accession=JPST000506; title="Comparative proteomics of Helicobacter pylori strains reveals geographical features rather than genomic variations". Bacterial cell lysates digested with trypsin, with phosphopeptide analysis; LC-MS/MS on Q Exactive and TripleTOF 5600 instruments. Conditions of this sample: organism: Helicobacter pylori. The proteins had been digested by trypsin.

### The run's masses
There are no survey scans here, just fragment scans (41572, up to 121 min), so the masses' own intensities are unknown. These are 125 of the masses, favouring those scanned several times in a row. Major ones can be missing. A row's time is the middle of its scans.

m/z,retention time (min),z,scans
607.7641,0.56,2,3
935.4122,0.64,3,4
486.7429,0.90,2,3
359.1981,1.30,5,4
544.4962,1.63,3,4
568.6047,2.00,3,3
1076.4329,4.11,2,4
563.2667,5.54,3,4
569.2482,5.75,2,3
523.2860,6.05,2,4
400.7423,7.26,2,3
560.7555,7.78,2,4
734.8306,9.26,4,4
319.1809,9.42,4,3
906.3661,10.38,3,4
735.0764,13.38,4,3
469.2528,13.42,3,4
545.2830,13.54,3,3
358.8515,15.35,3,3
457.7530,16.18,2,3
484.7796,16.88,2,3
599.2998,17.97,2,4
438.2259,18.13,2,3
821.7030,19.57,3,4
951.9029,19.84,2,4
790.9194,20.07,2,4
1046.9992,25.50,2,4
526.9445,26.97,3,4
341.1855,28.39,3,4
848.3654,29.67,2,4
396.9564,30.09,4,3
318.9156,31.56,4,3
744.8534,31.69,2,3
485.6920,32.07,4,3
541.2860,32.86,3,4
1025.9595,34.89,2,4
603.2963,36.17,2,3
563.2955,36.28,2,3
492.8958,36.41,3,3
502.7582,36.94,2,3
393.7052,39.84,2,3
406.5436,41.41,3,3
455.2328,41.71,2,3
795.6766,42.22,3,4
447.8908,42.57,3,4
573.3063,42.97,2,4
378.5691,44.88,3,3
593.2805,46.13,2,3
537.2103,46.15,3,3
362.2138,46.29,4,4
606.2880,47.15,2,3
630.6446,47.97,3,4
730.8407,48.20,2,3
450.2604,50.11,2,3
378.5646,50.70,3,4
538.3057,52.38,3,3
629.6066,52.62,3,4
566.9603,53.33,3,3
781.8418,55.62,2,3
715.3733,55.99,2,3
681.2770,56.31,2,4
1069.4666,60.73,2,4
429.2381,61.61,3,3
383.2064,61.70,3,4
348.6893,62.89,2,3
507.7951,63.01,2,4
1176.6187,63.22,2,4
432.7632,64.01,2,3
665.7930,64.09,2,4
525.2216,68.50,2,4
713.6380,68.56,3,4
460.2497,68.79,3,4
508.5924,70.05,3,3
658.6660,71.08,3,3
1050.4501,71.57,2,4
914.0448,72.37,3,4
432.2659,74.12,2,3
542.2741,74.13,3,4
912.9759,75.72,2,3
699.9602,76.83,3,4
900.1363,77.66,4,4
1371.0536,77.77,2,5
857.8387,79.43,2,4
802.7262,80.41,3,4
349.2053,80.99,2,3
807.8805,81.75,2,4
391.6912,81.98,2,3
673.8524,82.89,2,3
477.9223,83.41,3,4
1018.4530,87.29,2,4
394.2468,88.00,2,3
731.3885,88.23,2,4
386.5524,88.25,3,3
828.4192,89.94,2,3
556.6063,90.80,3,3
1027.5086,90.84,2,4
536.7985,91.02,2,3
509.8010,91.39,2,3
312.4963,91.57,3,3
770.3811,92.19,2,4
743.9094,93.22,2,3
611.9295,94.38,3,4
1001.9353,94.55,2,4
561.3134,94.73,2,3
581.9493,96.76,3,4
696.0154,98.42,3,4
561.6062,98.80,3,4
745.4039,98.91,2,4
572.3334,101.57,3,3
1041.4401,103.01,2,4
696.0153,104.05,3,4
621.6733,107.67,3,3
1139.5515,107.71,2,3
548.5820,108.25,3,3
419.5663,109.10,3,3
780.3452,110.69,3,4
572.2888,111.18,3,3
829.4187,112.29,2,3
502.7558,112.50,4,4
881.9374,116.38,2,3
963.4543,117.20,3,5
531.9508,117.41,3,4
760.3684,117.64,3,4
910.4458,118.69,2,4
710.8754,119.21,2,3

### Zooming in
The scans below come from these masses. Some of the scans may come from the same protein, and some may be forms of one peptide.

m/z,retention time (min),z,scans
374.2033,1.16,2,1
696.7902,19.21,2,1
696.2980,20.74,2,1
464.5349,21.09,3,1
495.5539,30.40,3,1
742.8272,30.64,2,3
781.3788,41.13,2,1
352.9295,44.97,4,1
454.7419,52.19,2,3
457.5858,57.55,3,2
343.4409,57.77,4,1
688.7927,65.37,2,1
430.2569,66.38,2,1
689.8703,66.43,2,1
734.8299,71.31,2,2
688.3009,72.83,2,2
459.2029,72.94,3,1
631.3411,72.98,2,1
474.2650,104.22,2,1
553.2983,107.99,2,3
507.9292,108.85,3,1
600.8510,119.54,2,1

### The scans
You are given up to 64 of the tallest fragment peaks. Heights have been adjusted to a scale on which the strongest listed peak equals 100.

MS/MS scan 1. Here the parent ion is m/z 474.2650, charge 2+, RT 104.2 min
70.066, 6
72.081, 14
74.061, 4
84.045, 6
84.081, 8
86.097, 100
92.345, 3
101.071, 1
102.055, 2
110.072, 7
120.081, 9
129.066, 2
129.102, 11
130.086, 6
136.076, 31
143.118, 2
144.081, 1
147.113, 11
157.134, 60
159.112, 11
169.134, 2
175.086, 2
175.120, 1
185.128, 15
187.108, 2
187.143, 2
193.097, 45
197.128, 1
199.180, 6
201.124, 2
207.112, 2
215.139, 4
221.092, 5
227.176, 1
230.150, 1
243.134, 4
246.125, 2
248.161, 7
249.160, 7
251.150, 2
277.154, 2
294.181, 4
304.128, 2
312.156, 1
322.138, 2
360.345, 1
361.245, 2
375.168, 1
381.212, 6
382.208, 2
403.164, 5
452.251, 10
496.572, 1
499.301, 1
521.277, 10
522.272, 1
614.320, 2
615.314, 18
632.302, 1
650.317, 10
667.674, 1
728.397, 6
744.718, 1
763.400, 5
Top hit: ALLEC[+57.0215]LTK (0.99)
Peak assignments: 74.06 [imm T], 84.05 [imm E-H2O], 84.08 [imm K-NH3], 86.10 [imm L/I], 102.06 [imm E], 129.10 [y1-H2O], 130.09 [y1-NH3], 147.11 [y1], 157.13 [a2], 185.13 [b2], 187.14 [LT-CO internal], 197.13 [LT-H2O internal], 199.18 [LL-CO internal], 215.14 [LT internal], 227.18 [LL internal], 230.15 [y2-H2O], 243.13 [LE internal], 248.16 [y2], 361.25 [y3], 375.17 [C[+57.0215]LT internal], 382.21 [y6²⁺], 403.16 [LEC[+57.0215] internal], 521.28 [y4], 632.30 [y5-H2O], 650.32 [y5], 763.40 [y6]
Probable second peptide in the scan: GYIYASFK (2+, m/z 474.74): 221.09 [b2], 294.18 [y2], 381.21 [y3], 452.25 [y4], 615.31 [y5], 728.40 [y6]

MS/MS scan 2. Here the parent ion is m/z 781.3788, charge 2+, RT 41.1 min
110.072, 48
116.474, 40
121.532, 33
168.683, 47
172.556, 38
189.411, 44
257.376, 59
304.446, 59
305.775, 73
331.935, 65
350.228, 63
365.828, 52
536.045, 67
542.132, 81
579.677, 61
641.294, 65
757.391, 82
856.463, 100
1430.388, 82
Top hit: SSTNSTQVYQVGYK (0.60)
Peak assignments: 757.39 [y6], 856.46 [y7]

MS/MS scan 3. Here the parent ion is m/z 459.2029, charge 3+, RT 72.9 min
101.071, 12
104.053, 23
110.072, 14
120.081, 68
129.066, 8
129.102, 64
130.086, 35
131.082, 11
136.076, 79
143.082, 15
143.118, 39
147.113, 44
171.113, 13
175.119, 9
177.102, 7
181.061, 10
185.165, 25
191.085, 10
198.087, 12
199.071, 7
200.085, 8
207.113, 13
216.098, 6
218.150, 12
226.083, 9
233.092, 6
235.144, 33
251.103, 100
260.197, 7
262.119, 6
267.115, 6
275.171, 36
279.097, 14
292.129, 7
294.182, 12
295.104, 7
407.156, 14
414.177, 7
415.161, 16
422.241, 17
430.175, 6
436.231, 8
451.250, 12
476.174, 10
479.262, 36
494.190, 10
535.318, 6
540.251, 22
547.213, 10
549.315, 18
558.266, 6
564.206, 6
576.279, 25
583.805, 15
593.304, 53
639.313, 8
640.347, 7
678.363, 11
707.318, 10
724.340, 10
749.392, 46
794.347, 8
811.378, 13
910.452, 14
Top hit: DYQSASMNGFGAK (0.99)
Peak assignments: 101.07 [imm Q], 104.05 [imm M], 120.08 [imm F], 129.07 [GA internal], 129.10 [y1-H2O], 130.09 [y1-NH3], 136.08 [imm Y], 147.11 [y1], 198.09 [QS-H2O internal], 216.10 [QS internal], 218.15 [y2], 251.10 [a2], 262.12 [GFG internal], 275.17 [y3], 279.10 [b2], 292.13 [YQ internal], 407.16 [b3], 422.24 [y4], 476.17 [b4-H2O], 479.26 [y5], 494.19 [b4], 540.25 [y11-H2O²⁺], 547.21 [b5-H2O], 576.28 [y6-NH3], 593.30 [y6], 707.32 [y7-NH3], 724.34 [y7], 794.35 [y8-NH3], 811.38 [y8]

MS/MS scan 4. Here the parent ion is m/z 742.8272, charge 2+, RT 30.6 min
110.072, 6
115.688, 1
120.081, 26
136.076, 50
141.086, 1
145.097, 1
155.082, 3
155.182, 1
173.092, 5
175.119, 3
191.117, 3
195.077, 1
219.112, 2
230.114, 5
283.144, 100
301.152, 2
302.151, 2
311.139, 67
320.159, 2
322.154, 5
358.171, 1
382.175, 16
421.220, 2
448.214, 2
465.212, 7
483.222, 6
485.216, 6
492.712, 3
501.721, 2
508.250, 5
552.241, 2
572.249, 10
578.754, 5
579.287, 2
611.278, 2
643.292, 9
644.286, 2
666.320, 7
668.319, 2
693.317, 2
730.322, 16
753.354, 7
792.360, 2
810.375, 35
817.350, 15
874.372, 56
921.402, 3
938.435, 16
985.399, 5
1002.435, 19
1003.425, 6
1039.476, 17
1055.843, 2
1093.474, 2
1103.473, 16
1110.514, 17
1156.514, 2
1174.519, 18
Top hit: YFATQGSSASYM[+15.9949]R (0.99)
Peak assignments: 120.08 [imm F], 136.08 [imm Y], 145.10 [AT-CO internal], 155.08 [AT-H2O internal], 173.09 [AT internal], 175.12 [y1], 191.12 [FA-CO internal], 219.11 [FA internal], 230.11 [TQ internal], 283.14 [a2], 301.15 [ATQ internal], 302.15 [FAT-H2O internal], 311.14 [b2], 320.16 [FAT internal], 322.15 [y2], 358.17 [ATQG internal], 382.18 [b3], 421.22 [y3-CH4SO], 465.21 [b4-H2O], 483.22 [b4], 485.22 [y3], 492.71 [y9-H2O²⁺], 501.72 [y9²⁺], 508.25 [y4-CH4SO], 552.24 [y10²⁺], 572.25 [y4], 578.75 [y11-H2O²⁺], 579.29 [y5-CH4SO], 611.28 [b5], 643.29 [y5], 666.32 [y6-CH4SO], 730.32 [y6], 753.35 [y7-CH4SO], 810.38 [y8-CH4SO], 817.35 [y7], 874.37 [y8], 938.44 [y9-CH4SO], 985.40 [y9-NH3], 1002.44 [y9], 1039.48 [y10-CH4SO], 1103.47 [y10], 1110.51 [y11-CH4SO], 1156.51 [y11-H2O], 1174.52 [y11]

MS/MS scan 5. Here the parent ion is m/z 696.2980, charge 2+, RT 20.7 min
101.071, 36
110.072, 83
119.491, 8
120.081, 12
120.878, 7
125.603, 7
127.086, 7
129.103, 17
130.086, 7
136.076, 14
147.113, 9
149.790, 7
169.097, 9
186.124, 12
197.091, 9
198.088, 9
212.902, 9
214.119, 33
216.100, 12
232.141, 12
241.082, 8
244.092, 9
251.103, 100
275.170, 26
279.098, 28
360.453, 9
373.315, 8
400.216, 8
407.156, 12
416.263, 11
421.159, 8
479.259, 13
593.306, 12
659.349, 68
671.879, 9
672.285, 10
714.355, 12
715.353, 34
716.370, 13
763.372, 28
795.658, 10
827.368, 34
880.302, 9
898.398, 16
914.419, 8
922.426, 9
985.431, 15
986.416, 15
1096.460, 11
Relative to scan 3, this peptide measures about 15.99 Da heavier. Recurring here: that scan's b2, b3, y1, y3, y5 and y6. Shifted by that mass: that scan's y8 to 827.37.
Top hit: DYQSASM[+15.9949]NGFGAK (0.99)
Peak assignments: 101.07 [imm Q], 120.08 [imm F], 129.10 [y1-H2O], 130.09 [y1-NH3], 136.08 [imm Y], 147.11 [y1], 251.10 [a2], 275.17 [y3], 279.10 [b2], 407.16 [b3], 479.26 [y5], 593.31 [y6], 763.37 [y8-CH4SO], 827.37 [y8], 898.40 [y9], 985.43 [y10], 1096.46 [y11-NH3]

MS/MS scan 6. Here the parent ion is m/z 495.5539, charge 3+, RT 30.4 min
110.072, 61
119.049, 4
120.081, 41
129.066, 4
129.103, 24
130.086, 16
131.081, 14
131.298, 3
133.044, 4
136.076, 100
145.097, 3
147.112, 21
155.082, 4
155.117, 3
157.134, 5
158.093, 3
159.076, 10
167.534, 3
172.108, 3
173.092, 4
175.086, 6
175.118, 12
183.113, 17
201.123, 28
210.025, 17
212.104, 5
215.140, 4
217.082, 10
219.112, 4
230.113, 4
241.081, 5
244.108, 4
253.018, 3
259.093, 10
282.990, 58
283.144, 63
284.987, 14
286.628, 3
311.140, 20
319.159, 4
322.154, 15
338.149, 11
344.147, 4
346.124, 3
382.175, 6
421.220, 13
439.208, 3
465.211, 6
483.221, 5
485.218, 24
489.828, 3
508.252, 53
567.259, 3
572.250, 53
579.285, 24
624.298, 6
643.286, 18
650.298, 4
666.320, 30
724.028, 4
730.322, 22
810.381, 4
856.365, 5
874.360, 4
Same neutral mass as scan 4, at another charge and at about the same time. The peaks in common include scan 4's b4, y1, y2, y3, y4, y5, y6 and y8.
Top hit: YFATQGSSASYM[+15.9949]R (0.99)
Peak assignments: 120.08 [imm F], 131.08 [SA-CO internal], 136.08 [imm Y], 145.10 [AT-CO internal], 155.08 [AT-H2O internal], 158.09 [y1-NH3], 159.08 [SA internal], 173.09 [AT internal], 175.12 [y1], 212.10 [TQ-H2O internal], 219.11 [FA internal], 230.11 [TQ internal], 283.14 [a2], 286.63 [y4²⁺], 311.14 [b2], 322.15 [y2], 382.18 [b3], 421.22 [y3-CH4SO], 465.21 [b4-H2O], 483.22 [b4], 485.22 [y3], 508.25 [y4-CH4SO], 572.25 [y4], 579.29 [y5-CH4SO], 643.29 [y5], 650.30 [b6-H2O], 666.32 [y6-CH4SO], 730.32 [y6], 856.37 [y8-H2O], 874.36 [y8]

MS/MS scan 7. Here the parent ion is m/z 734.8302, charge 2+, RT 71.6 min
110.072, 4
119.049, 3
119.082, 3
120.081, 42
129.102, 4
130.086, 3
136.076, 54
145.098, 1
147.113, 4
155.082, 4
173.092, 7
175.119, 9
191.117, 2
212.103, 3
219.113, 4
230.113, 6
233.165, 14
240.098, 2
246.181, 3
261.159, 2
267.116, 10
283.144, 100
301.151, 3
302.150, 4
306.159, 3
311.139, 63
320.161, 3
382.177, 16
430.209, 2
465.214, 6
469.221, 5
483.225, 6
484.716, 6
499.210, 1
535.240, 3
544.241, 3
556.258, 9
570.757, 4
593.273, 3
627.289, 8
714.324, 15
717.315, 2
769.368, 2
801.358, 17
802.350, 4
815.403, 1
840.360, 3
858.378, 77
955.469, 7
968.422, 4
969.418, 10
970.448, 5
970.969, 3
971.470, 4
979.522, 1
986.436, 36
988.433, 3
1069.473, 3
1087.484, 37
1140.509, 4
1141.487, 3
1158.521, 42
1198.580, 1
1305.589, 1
Against scan 4, the neutral mass is about 15.99 Da lighter. The peaks in common include scan 4's b2, b3, b4 and y1. Shifted by that mass: that scan's y2 to 306.16, y3 to 469.22, y4 to 556.26, y5 to 627.29, y6 to 714.32.
Top hit: YFATQGSSASYMR (0.99)
Peak assignments: 120.08 [imm F], 136.08 [imm Y], 145.10 [AT-CO internal], 155.08 [AT-H2O internal], 173.09 [AT internal], 175.12 [y1], 191.12 [FA-CO internal], 212.10 [TQ-H2O internal], 219.11 [FA internal], 230.11 [TQ internal], 283.14 [a2], 301.15 [ATQ internal], 302.15 [FAT-H2O internal], 306.16 [y2], 311.14 [b2], 320.16 [FAT internal], 382.18 [b3], 465.21 [b4-H2O], 469.22 [y3], 483.23 [b4], 484.72 [y9-H2O²⁺], 535.24 [y10-H2O²⁺], 544.24 [y10²⁺], 556.26 [y4], 570.76 [y11-H2O²⁺], 593.27 [b5-H2O], 627.29 [y5], 714.32 [y6], 801.36 [y7], 840.36 [y8-H2O], 858.38 [y8], 968.42 [y9-H2O], 969.42 [y9-NH3], 986.44 [y9], 1069.47 [y10-H2O], 1087.48 [y10], 1140.51 [y11-H2O], 1141.49 [y11-NH3], 1158.52 [y11], 1305.59 [y12]

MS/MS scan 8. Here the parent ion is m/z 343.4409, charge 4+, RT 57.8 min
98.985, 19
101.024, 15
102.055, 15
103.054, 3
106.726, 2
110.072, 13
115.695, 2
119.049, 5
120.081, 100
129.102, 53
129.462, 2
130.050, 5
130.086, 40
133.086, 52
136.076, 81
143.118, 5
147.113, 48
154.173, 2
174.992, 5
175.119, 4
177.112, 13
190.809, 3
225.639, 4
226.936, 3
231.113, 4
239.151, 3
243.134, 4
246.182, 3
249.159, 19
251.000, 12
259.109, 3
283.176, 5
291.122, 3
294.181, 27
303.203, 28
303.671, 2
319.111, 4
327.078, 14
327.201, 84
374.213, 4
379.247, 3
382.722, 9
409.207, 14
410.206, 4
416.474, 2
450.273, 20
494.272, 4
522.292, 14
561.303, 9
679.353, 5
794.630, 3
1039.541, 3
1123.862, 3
Top hit: HKLDQGIEFGVK (0.99)
Peak assignments: 102.06 [imm E], 110.07 [imm H], 120.08 [imm F], 129.10 [y1-H2O], 130.09 [y1-NH3], 147.11 [y1], 225.64 [y4²⁺], 246.18 [y2], 303.20 [y3], 379.25 [b3], 450.27 [y4], 494.27 [b4], 561.30 [y5-H2O], 679.35 [b6]

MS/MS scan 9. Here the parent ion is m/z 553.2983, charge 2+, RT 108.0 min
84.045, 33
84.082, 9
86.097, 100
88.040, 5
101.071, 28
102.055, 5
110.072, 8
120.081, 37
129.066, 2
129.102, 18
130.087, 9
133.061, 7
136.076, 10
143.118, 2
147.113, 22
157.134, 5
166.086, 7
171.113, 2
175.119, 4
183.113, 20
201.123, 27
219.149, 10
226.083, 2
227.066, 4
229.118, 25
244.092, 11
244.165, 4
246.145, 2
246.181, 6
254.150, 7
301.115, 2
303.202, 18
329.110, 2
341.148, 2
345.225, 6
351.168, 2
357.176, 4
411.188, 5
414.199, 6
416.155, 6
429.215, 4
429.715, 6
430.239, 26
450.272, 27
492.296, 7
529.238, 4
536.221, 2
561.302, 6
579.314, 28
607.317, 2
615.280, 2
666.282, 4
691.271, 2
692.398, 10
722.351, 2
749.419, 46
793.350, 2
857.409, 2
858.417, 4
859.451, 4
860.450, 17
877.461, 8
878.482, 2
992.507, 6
Relative to scan 8, this peptide measures about 265.15 Da lighter. Shared peaks include scan 8's y1, y2, y3 and y4. Shifted by that mass: scan 8's b4 to 229.12 (b2 here), b6 to 414.20 (b4 here).
Top hit: LDQGIEFGVK (0.99)
Peak assignments: 84.05 [imm E-H2O], 84.08 [imm K-NH3], 86.10 [imm L/I], 88.04 [imm D], 101.07 [imm Q], 102.06 [imm E], 120.08 [imm F], 129.10 [y1-H2O], 130.09 [y1-NH3], 143.12 [GI-CO internal], 147.11 [y1], 171.11 [GI internal], 201.12 [a2], 229.12 [b2], 244.09 [DQ internal], 246.18 [y2], 301.12 [DQG internal], 303.20 [y3], 357.18 [b3], 414.20 [b4], 430.24 [y8-H2O²⁺], 450.27 [y4], 561.30 [y5-H2O], 579.31 [y5], 692.40 [y6], 749.42 [y7], 860.45 [y8-NH3], 992.51 [y9]

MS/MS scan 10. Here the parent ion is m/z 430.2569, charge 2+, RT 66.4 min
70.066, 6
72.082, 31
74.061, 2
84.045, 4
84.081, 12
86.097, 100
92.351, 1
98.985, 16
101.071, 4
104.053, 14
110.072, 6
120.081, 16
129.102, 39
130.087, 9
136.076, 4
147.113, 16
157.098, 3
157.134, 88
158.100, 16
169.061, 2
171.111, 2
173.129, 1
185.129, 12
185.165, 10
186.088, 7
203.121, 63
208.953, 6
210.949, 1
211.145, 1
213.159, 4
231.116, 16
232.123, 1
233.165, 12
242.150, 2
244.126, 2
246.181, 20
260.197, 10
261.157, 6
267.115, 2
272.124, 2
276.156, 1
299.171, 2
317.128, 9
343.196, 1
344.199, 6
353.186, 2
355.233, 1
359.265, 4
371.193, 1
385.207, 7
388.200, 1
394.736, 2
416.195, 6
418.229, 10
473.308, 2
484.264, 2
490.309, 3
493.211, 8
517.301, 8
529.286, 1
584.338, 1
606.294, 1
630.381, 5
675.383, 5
Top hit: ALGQMVLK (0.99)
Peak assignments: 72.08 [imm V], 84.05 [imm Q-NH3], 84.08 [imm K-NH3], 86.10 [imm L/I], 101.07 [imm Q], 104.05 [imm M], 129.10 [y1-H2O], 130.09 [y1-NH3], 147.11 [y1], 157.13 [a2], 171.11 [LG internal], 185.13 [b2], 185.17 [VL-CO internal], 186.09 [GQ internal], 203.12 [MV-CO internal], 213.16 [VL internal], 231.12 [MV internal], 242.15 [b3], 260.20 [y2], 299.17 [LGQ internal], 317.13 [GQM internal], 344.20 [MVL internal], 353.19 [b4-NH3], 359.27 [y3], 394.74 [y7²⁺], 416.20 [GQMV internal], 490.31 [y4], 675.38 [y6]

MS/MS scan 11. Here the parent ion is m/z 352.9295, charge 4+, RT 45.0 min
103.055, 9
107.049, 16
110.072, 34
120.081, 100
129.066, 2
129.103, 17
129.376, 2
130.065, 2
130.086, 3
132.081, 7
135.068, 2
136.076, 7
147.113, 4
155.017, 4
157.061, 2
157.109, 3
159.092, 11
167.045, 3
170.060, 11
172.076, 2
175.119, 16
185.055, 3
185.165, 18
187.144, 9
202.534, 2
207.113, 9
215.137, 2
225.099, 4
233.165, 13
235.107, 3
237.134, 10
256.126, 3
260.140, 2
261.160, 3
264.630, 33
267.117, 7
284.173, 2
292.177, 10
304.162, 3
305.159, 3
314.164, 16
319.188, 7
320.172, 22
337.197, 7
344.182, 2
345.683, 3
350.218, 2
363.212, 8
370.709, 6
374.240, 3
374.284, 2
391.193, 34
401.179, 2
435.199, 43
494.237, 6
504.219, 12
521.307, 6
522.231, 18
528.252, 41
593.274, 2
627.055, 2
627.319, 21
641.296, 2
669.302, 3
Top hit: RYDSFIVHSER (0.99)
Peak assignments: 110.07 [imm H], 120.08 [imm F], 136.08 [imm Y], 157.11 [y1-H2O], 175.12 [y1], 207.11 [SF-CO internal], 225.10 [HS internal], 233.17 [FI-CO internal], 235.11 [SF internal], 237.13 [VH internal], 261.16 [FI internal], 264.63 [y4²⁺], 292.18 [a2], 304.16 [y2], 305.16 [y5-H2O²⁺], 314.16 [y5²⁺], 320.17 [b2], 350.22 [IVH internal], 370.71 [y6²⁺], 391.19 [y3], 435.20 [b3], 494.24 [a4], 504.22 [b4-H2O], 522.23 [b4], 528.25 [y4], 627.32 [y5], 669.30 [b5]

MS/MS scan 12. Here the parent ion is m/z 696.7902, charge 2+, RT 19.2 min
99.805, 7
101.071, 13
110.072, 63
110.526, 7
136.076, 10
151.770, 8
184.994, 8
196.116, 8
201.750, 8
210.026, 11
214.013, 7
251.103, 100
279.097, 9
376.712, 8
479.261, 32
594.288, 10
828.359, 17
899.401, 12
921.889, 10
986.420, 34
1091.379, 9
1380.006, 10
Compared with scan 5, the neutral mass is about 0.98 Da heavier. Recurring here: that scan's b2 and y5. Shifted by that mass: that scan's y6 to 594.29, y8 to 828.36, y9 to 899.40, y10 to 986.42.
Top hit: DYQSASM[+15.9949]N[+0.9840]GFGAK (0.99)
Peak assignments: 101.07 [imm Q], 136.08 [imm Y], 251.10 [a2], 279.10 [b2], 479.26 [y5], 594.29 [y6], 828.36 [y8], 899.40 [y9], 986.42 [y10]

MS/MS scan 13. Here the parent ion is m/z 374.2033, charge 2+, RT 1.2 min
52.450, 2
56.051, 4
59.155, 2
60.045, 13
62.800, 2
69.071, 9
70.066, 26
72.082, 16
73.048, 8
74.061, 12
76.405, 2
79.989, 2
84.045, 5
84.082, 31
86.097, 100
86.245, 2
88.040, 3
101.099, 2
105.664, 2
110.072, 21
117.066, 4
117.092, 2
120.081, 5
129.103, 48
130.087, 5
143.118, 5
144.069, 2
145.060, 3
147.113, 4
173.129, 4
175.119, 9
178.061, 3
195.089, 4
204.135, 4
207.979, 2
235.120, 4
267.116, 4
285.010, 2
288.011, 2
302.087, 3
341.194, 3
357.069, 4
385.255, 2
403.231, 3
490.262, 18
Top hit: SGISLDR (0.95)
Peak assignments: 60.05 [a1], 86.10 [imm L/I], 88.04 [imm D], 117.07 [a2], 145.06 [b2], 175.12 [y1], 403.23 [y3], 490.26 [y4]

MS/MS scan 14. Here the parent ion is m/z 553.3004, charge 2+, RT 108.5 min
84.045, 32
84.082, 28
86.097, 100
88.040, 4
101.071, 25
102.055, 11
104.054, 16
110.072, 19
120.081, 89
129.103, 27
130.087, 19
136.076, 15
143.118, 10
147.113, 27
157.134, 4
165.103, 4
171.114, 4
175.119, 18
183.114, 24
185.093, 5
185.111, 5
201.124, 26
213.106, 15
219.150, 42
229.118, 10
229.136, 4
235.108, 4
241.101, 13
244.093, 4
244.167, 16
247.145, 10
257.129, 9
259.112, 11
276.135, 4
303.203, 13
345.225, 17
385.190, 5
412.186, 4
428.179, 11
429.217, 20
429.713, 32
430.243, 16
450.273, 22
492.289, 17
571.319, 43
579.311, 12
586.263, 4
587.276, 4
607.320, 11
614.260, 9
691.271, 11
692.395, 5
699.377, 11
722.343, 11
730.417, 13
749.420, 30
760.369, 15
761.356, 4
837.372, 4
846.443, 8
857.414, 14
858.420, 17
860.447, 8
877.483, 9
Same precursor as scan 9. The peaks in common include that scan's b2, y1, y3, y4, y5, y6 and y7.
Top hit: LDQGIEFGVK (0.99)
Peak assignments: 84.05 [imm E-H2O], 84.08 [imm K-NH3], 86.10 [imm L/I], 88.04 [imm D], 101.07 [imm Q], 102.06 [imm E], 120.08 [imm F], 129.10 [y1-H2O], 130.09 [y1-NH3], 147.11 [y1], 201.12 [a2], 229.12 [b2], 303.20 [y3], 430.24 [y8-H2O²⁺], 450.27 [y4], 579.31 [y5], 692.40 [y6], 749.42 [y7], 860.45 [y8-NH3], 877.48 [y8]

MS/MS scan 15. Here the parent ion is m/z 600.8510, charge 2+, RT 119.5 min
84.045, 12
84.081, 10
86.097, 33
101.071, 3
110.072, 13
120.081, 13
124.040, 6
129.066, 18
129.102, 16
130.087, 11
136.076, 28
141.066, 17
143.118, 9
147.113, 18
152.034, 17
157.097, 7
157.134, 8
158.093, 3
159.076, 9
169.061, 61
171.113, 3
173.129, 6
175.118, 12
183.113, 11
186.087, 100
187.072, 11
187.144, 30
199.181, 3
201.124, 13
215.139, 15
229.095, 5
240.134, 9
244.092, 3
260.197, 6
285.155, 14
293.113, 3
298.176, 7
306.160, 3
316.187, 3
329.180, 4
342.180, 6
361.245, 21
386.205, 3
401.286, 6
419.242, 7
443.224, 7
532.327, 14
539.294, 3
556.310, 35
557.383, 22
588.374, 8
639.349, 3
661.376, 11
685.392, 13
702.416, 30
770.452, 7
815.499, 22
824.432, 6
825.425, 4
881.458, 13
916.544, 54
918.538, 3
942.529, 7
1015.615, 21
Top hit: GQVTLNNITLK (0.99)
Peak assignments: 84.05 [imm Q-NH3], 84.08 [imm K-NH3], 86.10 [imm L/I], 101.07 [imm Q], 129.10 [y1-H2O], 130.09 [y1-NH3], 147.11 [y1], 158.09 [a2], 169.06 [b2-NH3], 173.13 [VT-CO internal], 183.11 [VT-H2O internal], 186.09 [b2], 187.14 [TL-CO internal], 201.12 [VT internal], 215.14 [TL internal], 229.10 [NN internal], 260.20 [y2], 285.16 [b3], 329.18 [QVT internal], 342.18 [LNN internal], 361.25 [y3], 386.21 [b4], 443.22 [TLNN internal], 588.37 [y5], 685.39 [y6-NH3], 702.42 [y6], 815.50 [y7], 916.54 [y8], 1015.62 [y9]

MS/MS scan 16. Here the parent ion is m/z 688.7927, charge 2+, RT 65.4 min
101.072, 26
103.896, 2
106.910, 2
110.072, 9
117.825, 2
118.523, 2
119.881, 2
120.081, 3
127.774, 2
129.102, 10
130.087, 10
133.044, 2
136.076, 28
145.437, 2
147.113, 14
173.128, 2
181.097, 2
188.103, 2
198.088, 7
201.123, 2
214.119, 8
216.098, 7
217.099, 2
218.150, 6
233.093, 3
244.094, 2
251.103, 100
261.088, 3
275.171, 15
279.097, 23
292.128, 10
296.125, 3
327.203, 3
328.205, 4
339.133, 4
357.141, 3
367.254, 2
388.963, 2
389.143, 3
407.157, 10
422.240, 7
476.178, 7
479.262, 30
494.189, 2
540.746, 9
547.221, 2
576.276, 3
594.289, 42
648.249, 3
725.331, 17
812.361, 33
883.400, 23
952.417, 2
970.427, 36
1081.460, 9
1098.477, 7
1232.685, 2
Relative to scan 3, the neutral mass is about 0.98 Da heavier. The peaks in common include scan 3's b2, b3, b4, y1, y2, y3, y4 and y5. Moved by the same mass: that scan's y6 to 594.29, y7 to 725.33, y8 to 812.36.
Top hit: DYQSASMN[+0.9840]GFGAK (0.99)
Peak assignments: 101.07 [imm Q], 120.08 [imm F], 129.10 [y1-H2O], 130.09 [y1-NH3], 136.08 [imm Y], 147.11 [y1], 188.10 [QS-CO internal], 198.09 [QS-H2O internal], 201.12 [y2-NH3], 216.10 [QS internal], 218.15 [y2], 251.10 [a2], 261.09 [b2-H2O], 275.17 [y3], 279.10 [b2], 292.13 [YQ internal], 389.14 [b3-H2O], 407.16 [b3], 422.24 [y4], 476.18 [b4-H2O], 479.26 [y5], 494.19 [b4], 540.75 [y11-H2O²⁺], 547.22 [b5-H2O], 594.29 [y6], 725.33 [y7], 812.36 [y8], 883.40 [y9], 952.42 [y10-H2O], 970.43 [y10], 1081.46 [y11-NH3]

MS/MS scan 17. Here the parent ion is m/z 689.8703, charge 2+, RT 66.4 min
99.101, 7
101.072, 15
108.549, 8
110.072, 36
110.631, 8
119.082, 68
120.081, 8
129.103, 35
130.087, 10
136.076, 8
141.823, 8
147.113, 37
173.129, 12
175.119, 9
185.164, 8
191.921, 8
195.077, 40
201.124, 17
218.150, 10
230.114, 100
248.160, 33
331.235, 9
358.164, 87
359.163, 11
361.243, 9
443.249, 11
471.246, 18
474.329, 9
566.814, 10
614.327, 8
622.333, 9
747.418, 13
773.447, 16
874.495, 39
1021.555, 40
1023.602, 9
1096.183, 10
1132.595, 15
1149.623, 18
Top hit: TQQFTGNQLITK (0.99)
Peak assignments: 101.07 [imm Q], 120.08 [imm F], 129.10 [y1-H2O], 130.09 [y1-NH3], 147.11 [y1], 230.11 [b2], 248.16 [y2], 361.24 [y3], 474.33 [y4], 566.81 [y10-NH3²⁺], 773.45 [y7], 874.50 [y8], 1021.56 [y9], 1132.60 [y10-NH3], 1149.62 [y10]

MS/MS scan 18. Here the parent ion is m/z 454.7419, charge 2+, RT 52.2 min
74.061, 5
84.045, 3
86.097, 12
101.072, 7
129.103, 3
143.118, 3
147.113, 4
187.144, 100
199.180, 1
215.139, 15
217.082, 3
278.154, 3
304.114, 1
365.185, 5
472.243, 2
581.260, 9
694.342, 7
Top hit: TLLSESMK (0.99)
Peak assignments: 74.06 [a1], 84.05 [imm E-H2O], 86.10 [imm L/I], 129.10 [y1-H2O], 147.11 [y1], 187.14 [a2], 215.14 [b2], 217.08 [SE internal], 278.15 [y2], 304.11 [SES internal], 365.19 [y3], 581.26 [y5], 694.34 [y6]

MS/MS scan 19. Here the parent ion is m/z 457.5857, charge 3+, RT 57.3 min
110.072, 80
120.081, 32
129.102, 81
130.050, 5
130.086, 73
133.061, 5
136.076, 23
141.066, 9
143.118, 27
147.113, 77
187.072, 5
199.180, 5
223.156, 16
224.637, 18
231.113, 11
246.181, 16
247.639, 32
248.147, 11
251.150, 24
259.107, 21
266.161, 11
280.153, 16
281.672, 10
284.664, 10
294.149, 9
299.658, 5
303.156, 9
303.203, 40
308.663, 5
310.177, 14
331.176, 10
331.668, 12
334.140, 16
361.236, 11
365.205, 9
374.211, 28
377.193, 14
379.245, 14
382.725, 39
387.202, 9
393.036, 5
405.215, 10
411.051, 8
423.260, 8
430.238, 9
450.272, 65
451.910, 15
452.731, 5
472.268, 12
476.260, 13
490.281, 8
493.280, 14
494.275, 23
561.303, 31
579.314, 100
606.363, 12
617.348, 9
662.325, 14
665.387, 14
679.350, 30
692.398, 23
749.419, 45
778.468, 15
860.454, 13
Same neutral mass as scan 8, in a different charge state and at about the same time. The peaks in common include scan 8's b3, b4, b6, y1, y2, y3 and y4.
Top hit: HKLDQGIEFGVK (0.99)
Peak assignments: 110.07 [imm H], 120.08 [imm F], 129.10 [y1-H2O], 130.09 [y1-NH3], 147.11 [y1], 246.18 [y2], 247.64 [b4²⁺], 266.16 [b2], 303.16 [b5-NH3²⁺], 303.20 [y3], 331.18 [b6-H2O²⁺], 331.67 [b6-NH3²⁺], 334.14 [EFG internal], 361.24 [b3-H2O], 379.25 [b3], 430.24 [y8-H2O²⁺], 450.27 [y4], 451.91 [parent-NH3³⁺], 452.73 [b8-NH3²⁺], 476.26 [b4-H2O], 494.28 [b4], 561.30 [y5-H2O], 579.31 [y5], 617.35 [y11²⁺], 662.33 [b6-NH3], 679.35 [b6], 692.40 [y6], 749.42 [y7], 860.45 [y8-NH3]
Probable second peptide in the scan: HLIELYK (2+, m/z 458.27): 251.15 [b2], 310.18 [y2], 423.26 [y3], 493.28 [b4], 606.36 [b5], 665.39 [y5], 778.47 [y6]

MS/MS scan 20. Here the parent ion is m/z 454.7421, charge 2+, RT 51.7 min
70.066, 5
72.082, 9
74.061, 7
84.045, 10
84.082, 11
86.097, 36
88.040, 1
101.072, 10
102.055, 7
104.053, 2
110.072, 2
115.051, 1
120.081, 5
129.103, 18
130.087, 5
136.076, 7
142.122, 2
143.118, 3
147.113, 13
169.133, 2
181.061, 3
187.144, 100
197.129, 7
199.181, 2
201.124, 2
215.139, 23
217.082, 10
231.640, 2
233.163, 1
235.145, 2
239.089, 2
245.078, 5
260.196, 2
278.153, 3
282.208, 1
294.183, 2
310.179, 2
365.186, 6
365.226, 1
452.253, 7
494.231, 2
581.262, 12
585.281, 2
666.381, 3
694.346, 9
Same precursor as scan 18. Shared peaks include that scan's b2, y1, y2, y3, y5 and y6.
Top hit: TLLSESMK (0.99)
Peak assignments: 74.06 [a1], 84.05 [imm E-H2O], 84.08 [imm K-NH3], 86.10 [imm L/I], 102.06 [imm E], 104.05 [imm M], 129.10 [y1-H2O], 130.09 [y1-NH3], 147.11 [y1], 187.14 [a2], 197.13 [b2-H2O], 201.12 [LS internal], 215.14 [b2], 217.08 [SE internal], 278.15 [y2], 365.19 [y3], 494.23 [y4], 581.26 [y5], 694.35 [y6]

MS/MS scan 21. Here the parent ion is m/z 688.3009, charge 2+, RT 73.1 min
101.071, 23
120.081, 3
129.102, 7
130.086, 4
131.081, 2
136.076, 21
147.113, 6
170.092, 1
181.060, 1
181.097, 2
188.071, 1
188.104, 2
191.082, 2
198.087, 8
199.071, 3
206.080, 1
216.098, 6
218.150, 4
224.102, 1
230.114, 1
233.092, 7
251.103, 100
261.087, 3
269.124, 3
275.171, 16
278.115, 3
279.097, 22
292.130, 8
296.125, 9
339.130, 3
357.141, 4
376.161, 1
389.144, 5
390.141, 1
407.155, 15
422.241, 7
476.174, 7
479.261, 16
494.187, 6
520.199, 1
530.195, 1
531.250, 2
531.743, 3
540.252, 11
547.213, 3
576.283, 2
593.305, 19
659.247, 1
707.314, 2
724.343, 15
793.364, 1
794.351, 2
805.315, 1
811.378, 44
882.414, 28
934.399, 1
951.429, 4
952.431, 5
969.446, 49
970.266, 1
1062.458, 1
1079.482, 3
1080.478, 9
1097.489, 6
The same neutral mass as scan 3, at another charge and at about the same time. Shared peaks include scan 3's y1, y2, y3, y4, y5, y6, y7 and y8.
Top hit: DYQSASMNGFGAK (0.99)
Peak assignments: 101.07 [imm Q], 120.08 [imm F], 129.10 [y1-H2O], 130.09 [y1-NH3], 136.08 [imm Y], 147.11 [y1], 188.10 [QS-CO internal], 198.09 [QS-H2O internal], 216.10 [QS internal], 218.15 [y2], 251.10 [a2], 261.09 [b2-H2O], 275.17 [y3], 279.10 [b2], 292.13 [YQ internal], 376.16 [NGFG internal], 389.14 [b3-H2O], 390.14 [SMNG internal], 407.16 [b3], 422.24 [y4], 476.17 [b4-H2O], 479.26 [y5], 494.19 [b4], 540.25 [y11-H2O²⁺], 547.21 [b5-H2O], 576.28 [y6-NH3], 593.31 [y6], 707.31 [y7-NH3], 724.34 [y7], 793.36 [y8-H2O], 794.35 [y8-NH3], 811.38 [y8], 882.41 [y9], 951.43 [y10-H2O], 969.45 [y10], 1080.48 [y11-NH3]

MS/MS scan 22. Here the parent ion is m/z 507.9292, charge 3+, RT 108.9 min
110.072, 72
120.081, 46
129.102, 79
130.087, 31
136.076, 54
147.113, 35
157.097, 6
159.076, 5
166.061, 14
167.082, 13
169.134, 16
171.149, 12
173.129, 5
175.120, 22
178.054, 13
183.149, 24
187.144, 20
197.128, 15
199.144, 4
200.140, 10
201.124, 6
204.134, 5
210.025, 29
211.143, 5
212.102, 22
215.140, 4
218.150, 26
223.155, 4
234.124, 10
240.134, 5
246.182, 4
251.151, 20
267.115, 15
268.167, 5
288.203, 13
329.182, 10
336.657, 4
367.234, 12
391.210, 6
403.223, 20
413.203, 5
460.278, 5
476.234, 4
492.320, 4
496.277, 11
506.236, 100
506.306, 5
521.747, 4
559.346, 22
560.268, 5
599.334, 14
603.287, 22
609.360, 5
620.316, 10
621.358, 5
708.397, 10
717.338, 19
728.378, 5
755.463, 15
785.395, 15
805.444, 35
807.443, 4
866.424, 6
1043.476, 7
Top hit: RFSDPNPSEVFVK (0.99)
Peak assignments: 120.08 [imm F], 129.10 [y1-H2O], 130.09 [y1-NH3], 147.11 [y1], 197.13 [y3²⁺], 246.18 [y2], 391.21 [b3], 403.22 [y7²⁺], 413.20 [PSEV internal], 492.32 [y4], 506.24 [b4], 603.29 [b5], 621.36 [y5], 708.40 [y6], 717.34 [b6], 805.44 [y7]

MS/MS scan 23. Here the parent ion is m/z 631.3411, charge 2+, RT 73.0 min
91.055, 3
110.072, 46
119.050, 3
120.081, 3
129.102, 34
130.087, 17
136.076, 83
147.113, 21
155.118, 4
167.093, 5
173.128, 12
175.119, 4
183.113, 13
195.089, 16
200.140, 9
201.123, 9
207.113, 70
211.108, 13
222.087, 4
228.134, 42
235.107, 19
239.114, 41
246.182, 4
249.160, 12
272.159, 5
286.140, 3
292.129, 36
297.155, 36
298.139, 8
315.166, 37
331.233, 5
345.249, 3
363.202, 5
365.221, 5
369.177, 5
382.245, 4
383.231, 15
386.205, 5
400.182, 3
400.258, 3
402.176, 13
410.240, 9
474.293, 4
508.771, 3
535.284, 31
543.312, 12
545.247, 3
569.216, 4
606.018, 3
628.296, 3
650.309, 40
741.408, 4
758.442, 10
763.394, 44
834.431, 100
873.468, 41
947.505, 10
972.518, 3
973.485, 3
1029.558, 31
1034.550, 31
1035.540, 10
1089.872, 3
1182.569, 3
Top hit: LNSIAIDSSVSR (0.99)
Peak assignments: 175.12 [y1], 200.14 [a2], 211.11 [b2-NH3], 228.13 [b2], 272.16 [SIA internal], 297.16 [b3-H2O], 298.14 [b3-NH3], 315.17 [b3], 386.21 [NSIA internal], 410.24 [b4-H2O], 508.77 [y10-H2O²⁺], 535.28 [y5], 650.31 [y6], 763.39 [y7], 834.43 [y8], 1034.55 [y10]

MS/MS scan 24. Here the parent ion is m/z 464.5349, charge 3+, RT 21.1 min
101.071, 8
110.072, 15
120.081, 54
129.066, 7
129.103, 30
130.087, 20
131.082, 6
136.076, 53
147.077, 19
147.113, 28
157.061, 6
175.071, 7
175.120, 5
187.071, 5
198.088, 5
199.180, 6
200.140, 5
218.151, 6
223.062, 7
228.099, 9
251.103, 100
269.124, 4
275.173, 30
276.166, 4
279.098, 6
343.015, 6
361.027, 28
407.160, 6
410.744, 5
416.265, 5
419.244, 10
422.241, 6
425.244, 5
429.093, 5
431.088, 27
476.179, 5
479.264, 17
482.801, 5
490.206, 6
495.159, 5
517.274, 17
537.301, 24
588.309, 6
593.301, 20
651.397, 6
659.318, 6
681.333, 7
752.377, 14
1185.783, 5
The same neutral mass as scan 5, at another charge and at about the same time. The peaks in common include that scan's b2, b3, y1, y3, y5 and y6.
Top hit: DYQSASM[+15.9949]NGFGAK (0.99)
Peak assignments: 101.07 [imm Q], 120.08 [imm F], 129.07 [GA internal], 129.10 [y1-H2O], 130.09 [y1-NH3], 136.08 [imm Y], 147.11 [y1], 200.14 [y2-H2O], 218.15 [y2], 251.10 [a2], 275.17 [y3], 279.10 [b2], 407.16 [b3], 422.24 [y4], 476.18 [b4-H2O], 479.26 [y5], 593.30 [y6]

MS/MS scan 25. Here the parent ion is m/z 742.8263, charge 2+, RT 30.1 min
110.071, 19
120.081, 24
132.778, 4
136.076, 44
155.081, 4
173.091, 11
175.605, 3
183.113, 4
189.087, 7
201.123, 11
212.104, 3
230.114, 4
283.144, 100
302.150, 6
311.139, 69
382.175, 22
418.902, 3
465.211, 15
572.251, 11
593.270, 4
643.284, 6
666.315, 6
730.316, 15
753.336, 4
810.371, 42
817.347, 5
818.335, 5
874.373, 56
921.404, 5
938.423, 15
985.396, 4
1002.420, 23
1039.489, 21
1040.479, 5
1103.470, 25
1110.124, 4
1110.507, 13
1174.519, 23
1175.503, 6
Same precursor as scan 4. The peaks in common include that scan's y4, y5, y6, y7, y8, y9, y10 and y11.
Top hit: YFATQGSSASYM[+15.9949]R (0.99)
Peak assignments: 120.08 [imm F], 136.08 [imm Y], 155.08 [AT-H2O internal], 173.09 [AT internal], 212.10 [TQ-H2O internal], 230.11 [TQ internal], 283.14 [a2], 311.14 [b2], 382.18 [b3], 465.21 [b4-H2O], 572.25 [y4], 593.27 [b5-H2O], 643.28 [y5], 666.32 [y6-CH4SO], 730.32 [y6], 810.37 [y8-CH4SO], 817.35 [y7], 874.37 [y8], 938.42 [y9-CH4SO], 985.40 [y9-NH3], 1002.42 [y9], 1103.47 [y10], 1110.51 [y11-CH4SO], 1174.52 [y11]

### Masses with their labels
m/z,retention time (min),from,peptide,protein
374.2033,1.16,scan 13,SGISLDR,hopF
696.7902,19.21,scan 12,DYQSASM[+15.9949]N[+0.9840]GFGAK,hopF
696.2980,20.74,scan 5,DYQSASM[+15.9949]NGFGAK,hopF
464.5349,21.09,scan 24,DYQSASM[+15.9949]NGFGAK,hopF
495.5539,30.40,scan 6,YFATQGSSASYM[+15.9949]R,hopF
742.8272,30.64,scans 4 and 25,YFATQGSSASYM[+15.9949]R,hopF
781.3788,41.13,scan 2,SSTNSTQVYQVGYK (uncertain),"a variant or close relative of Toxin-like outer membrane protein/vacuolating cytotoxin VacA (A0A238GU17), if the peptide is right"
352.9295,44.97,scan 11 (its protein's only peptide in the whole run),RYDSFIVHSER,Periplasmic protein (A0AB36KCC8) (rests on one peptide)
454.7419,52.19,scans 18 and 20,TLLSESMK,hopF
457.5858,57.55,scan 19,HKLDQGIEFGVK,hopF
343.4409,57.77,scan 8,HKLDQGIEFGVK,hopF
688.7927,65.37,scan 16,DYQSASMN[+0.9840]GFGAK,hopF
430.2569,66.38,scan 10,ALGQMVLK,a variant or close relative of Toxin-like outer membrane protein/vacuolating cytotoxin VacA (A0A238GU17)
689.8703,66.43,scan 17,TQQFTGNQLITK,Toxin-like outer membrane protein/vacuolating cytotoxin VacA (A0A238GU17)
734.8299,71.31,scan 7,YFATQGSSASYMR,hopF
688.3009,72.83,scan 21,DYQSASMNGFGAK,hopF
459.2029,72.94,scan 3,DYQSASMNGFGAK,hopF
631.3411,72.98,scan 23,LNSIAIDSSVSR,site-specific DNA-methyltransferase (adenine-specific) (A0AAE7DV34)
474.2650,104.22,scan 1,ALLEC[+57.0215]LTK,a variant or close relative of site-specific DNA-methyltransferase (adenine-specific) (A0AAE7DV34)
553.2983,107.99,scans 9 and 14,LDQGIEFGVK,hopF
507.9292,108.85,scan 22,RFSDPNPSEVFVK,Toxin-like outer membrane protein/vacuolating cytotoxin VacA (A0A238GU17)
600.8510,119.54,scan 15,GQVTLNNITLK,Toxin-like outer membrane protein/vacuolating cytotoxin VacA (A0A238GU17)

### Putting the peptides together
- Scans 1 and 23: 2 peptides of site-specific DNA-methyltransferase (adenine-specific) (HK440_07590, A0AAE7DV34) or of its close relatives.
- Scans 3, 4, 5, 6, 7, 8, 9, 12, 13, 14, 16, 18, 19, 20, 21, 24 and 25: 6 peptides of Hop family outer membrane protein HopF (hopF, A0A7K1NYD2). These scans cover residues 85-92, 235-241, 308-320, 437-448 and 456-468 of its 480 residues.
- Scans 10, 15, 17 and 22: 4 peptides of Toxin-like outer membrane protein/vacuolating cytotoxin VacA (BCM300_00292, A0A238GU17) or of its close relatives. Scan 2 may belong here too.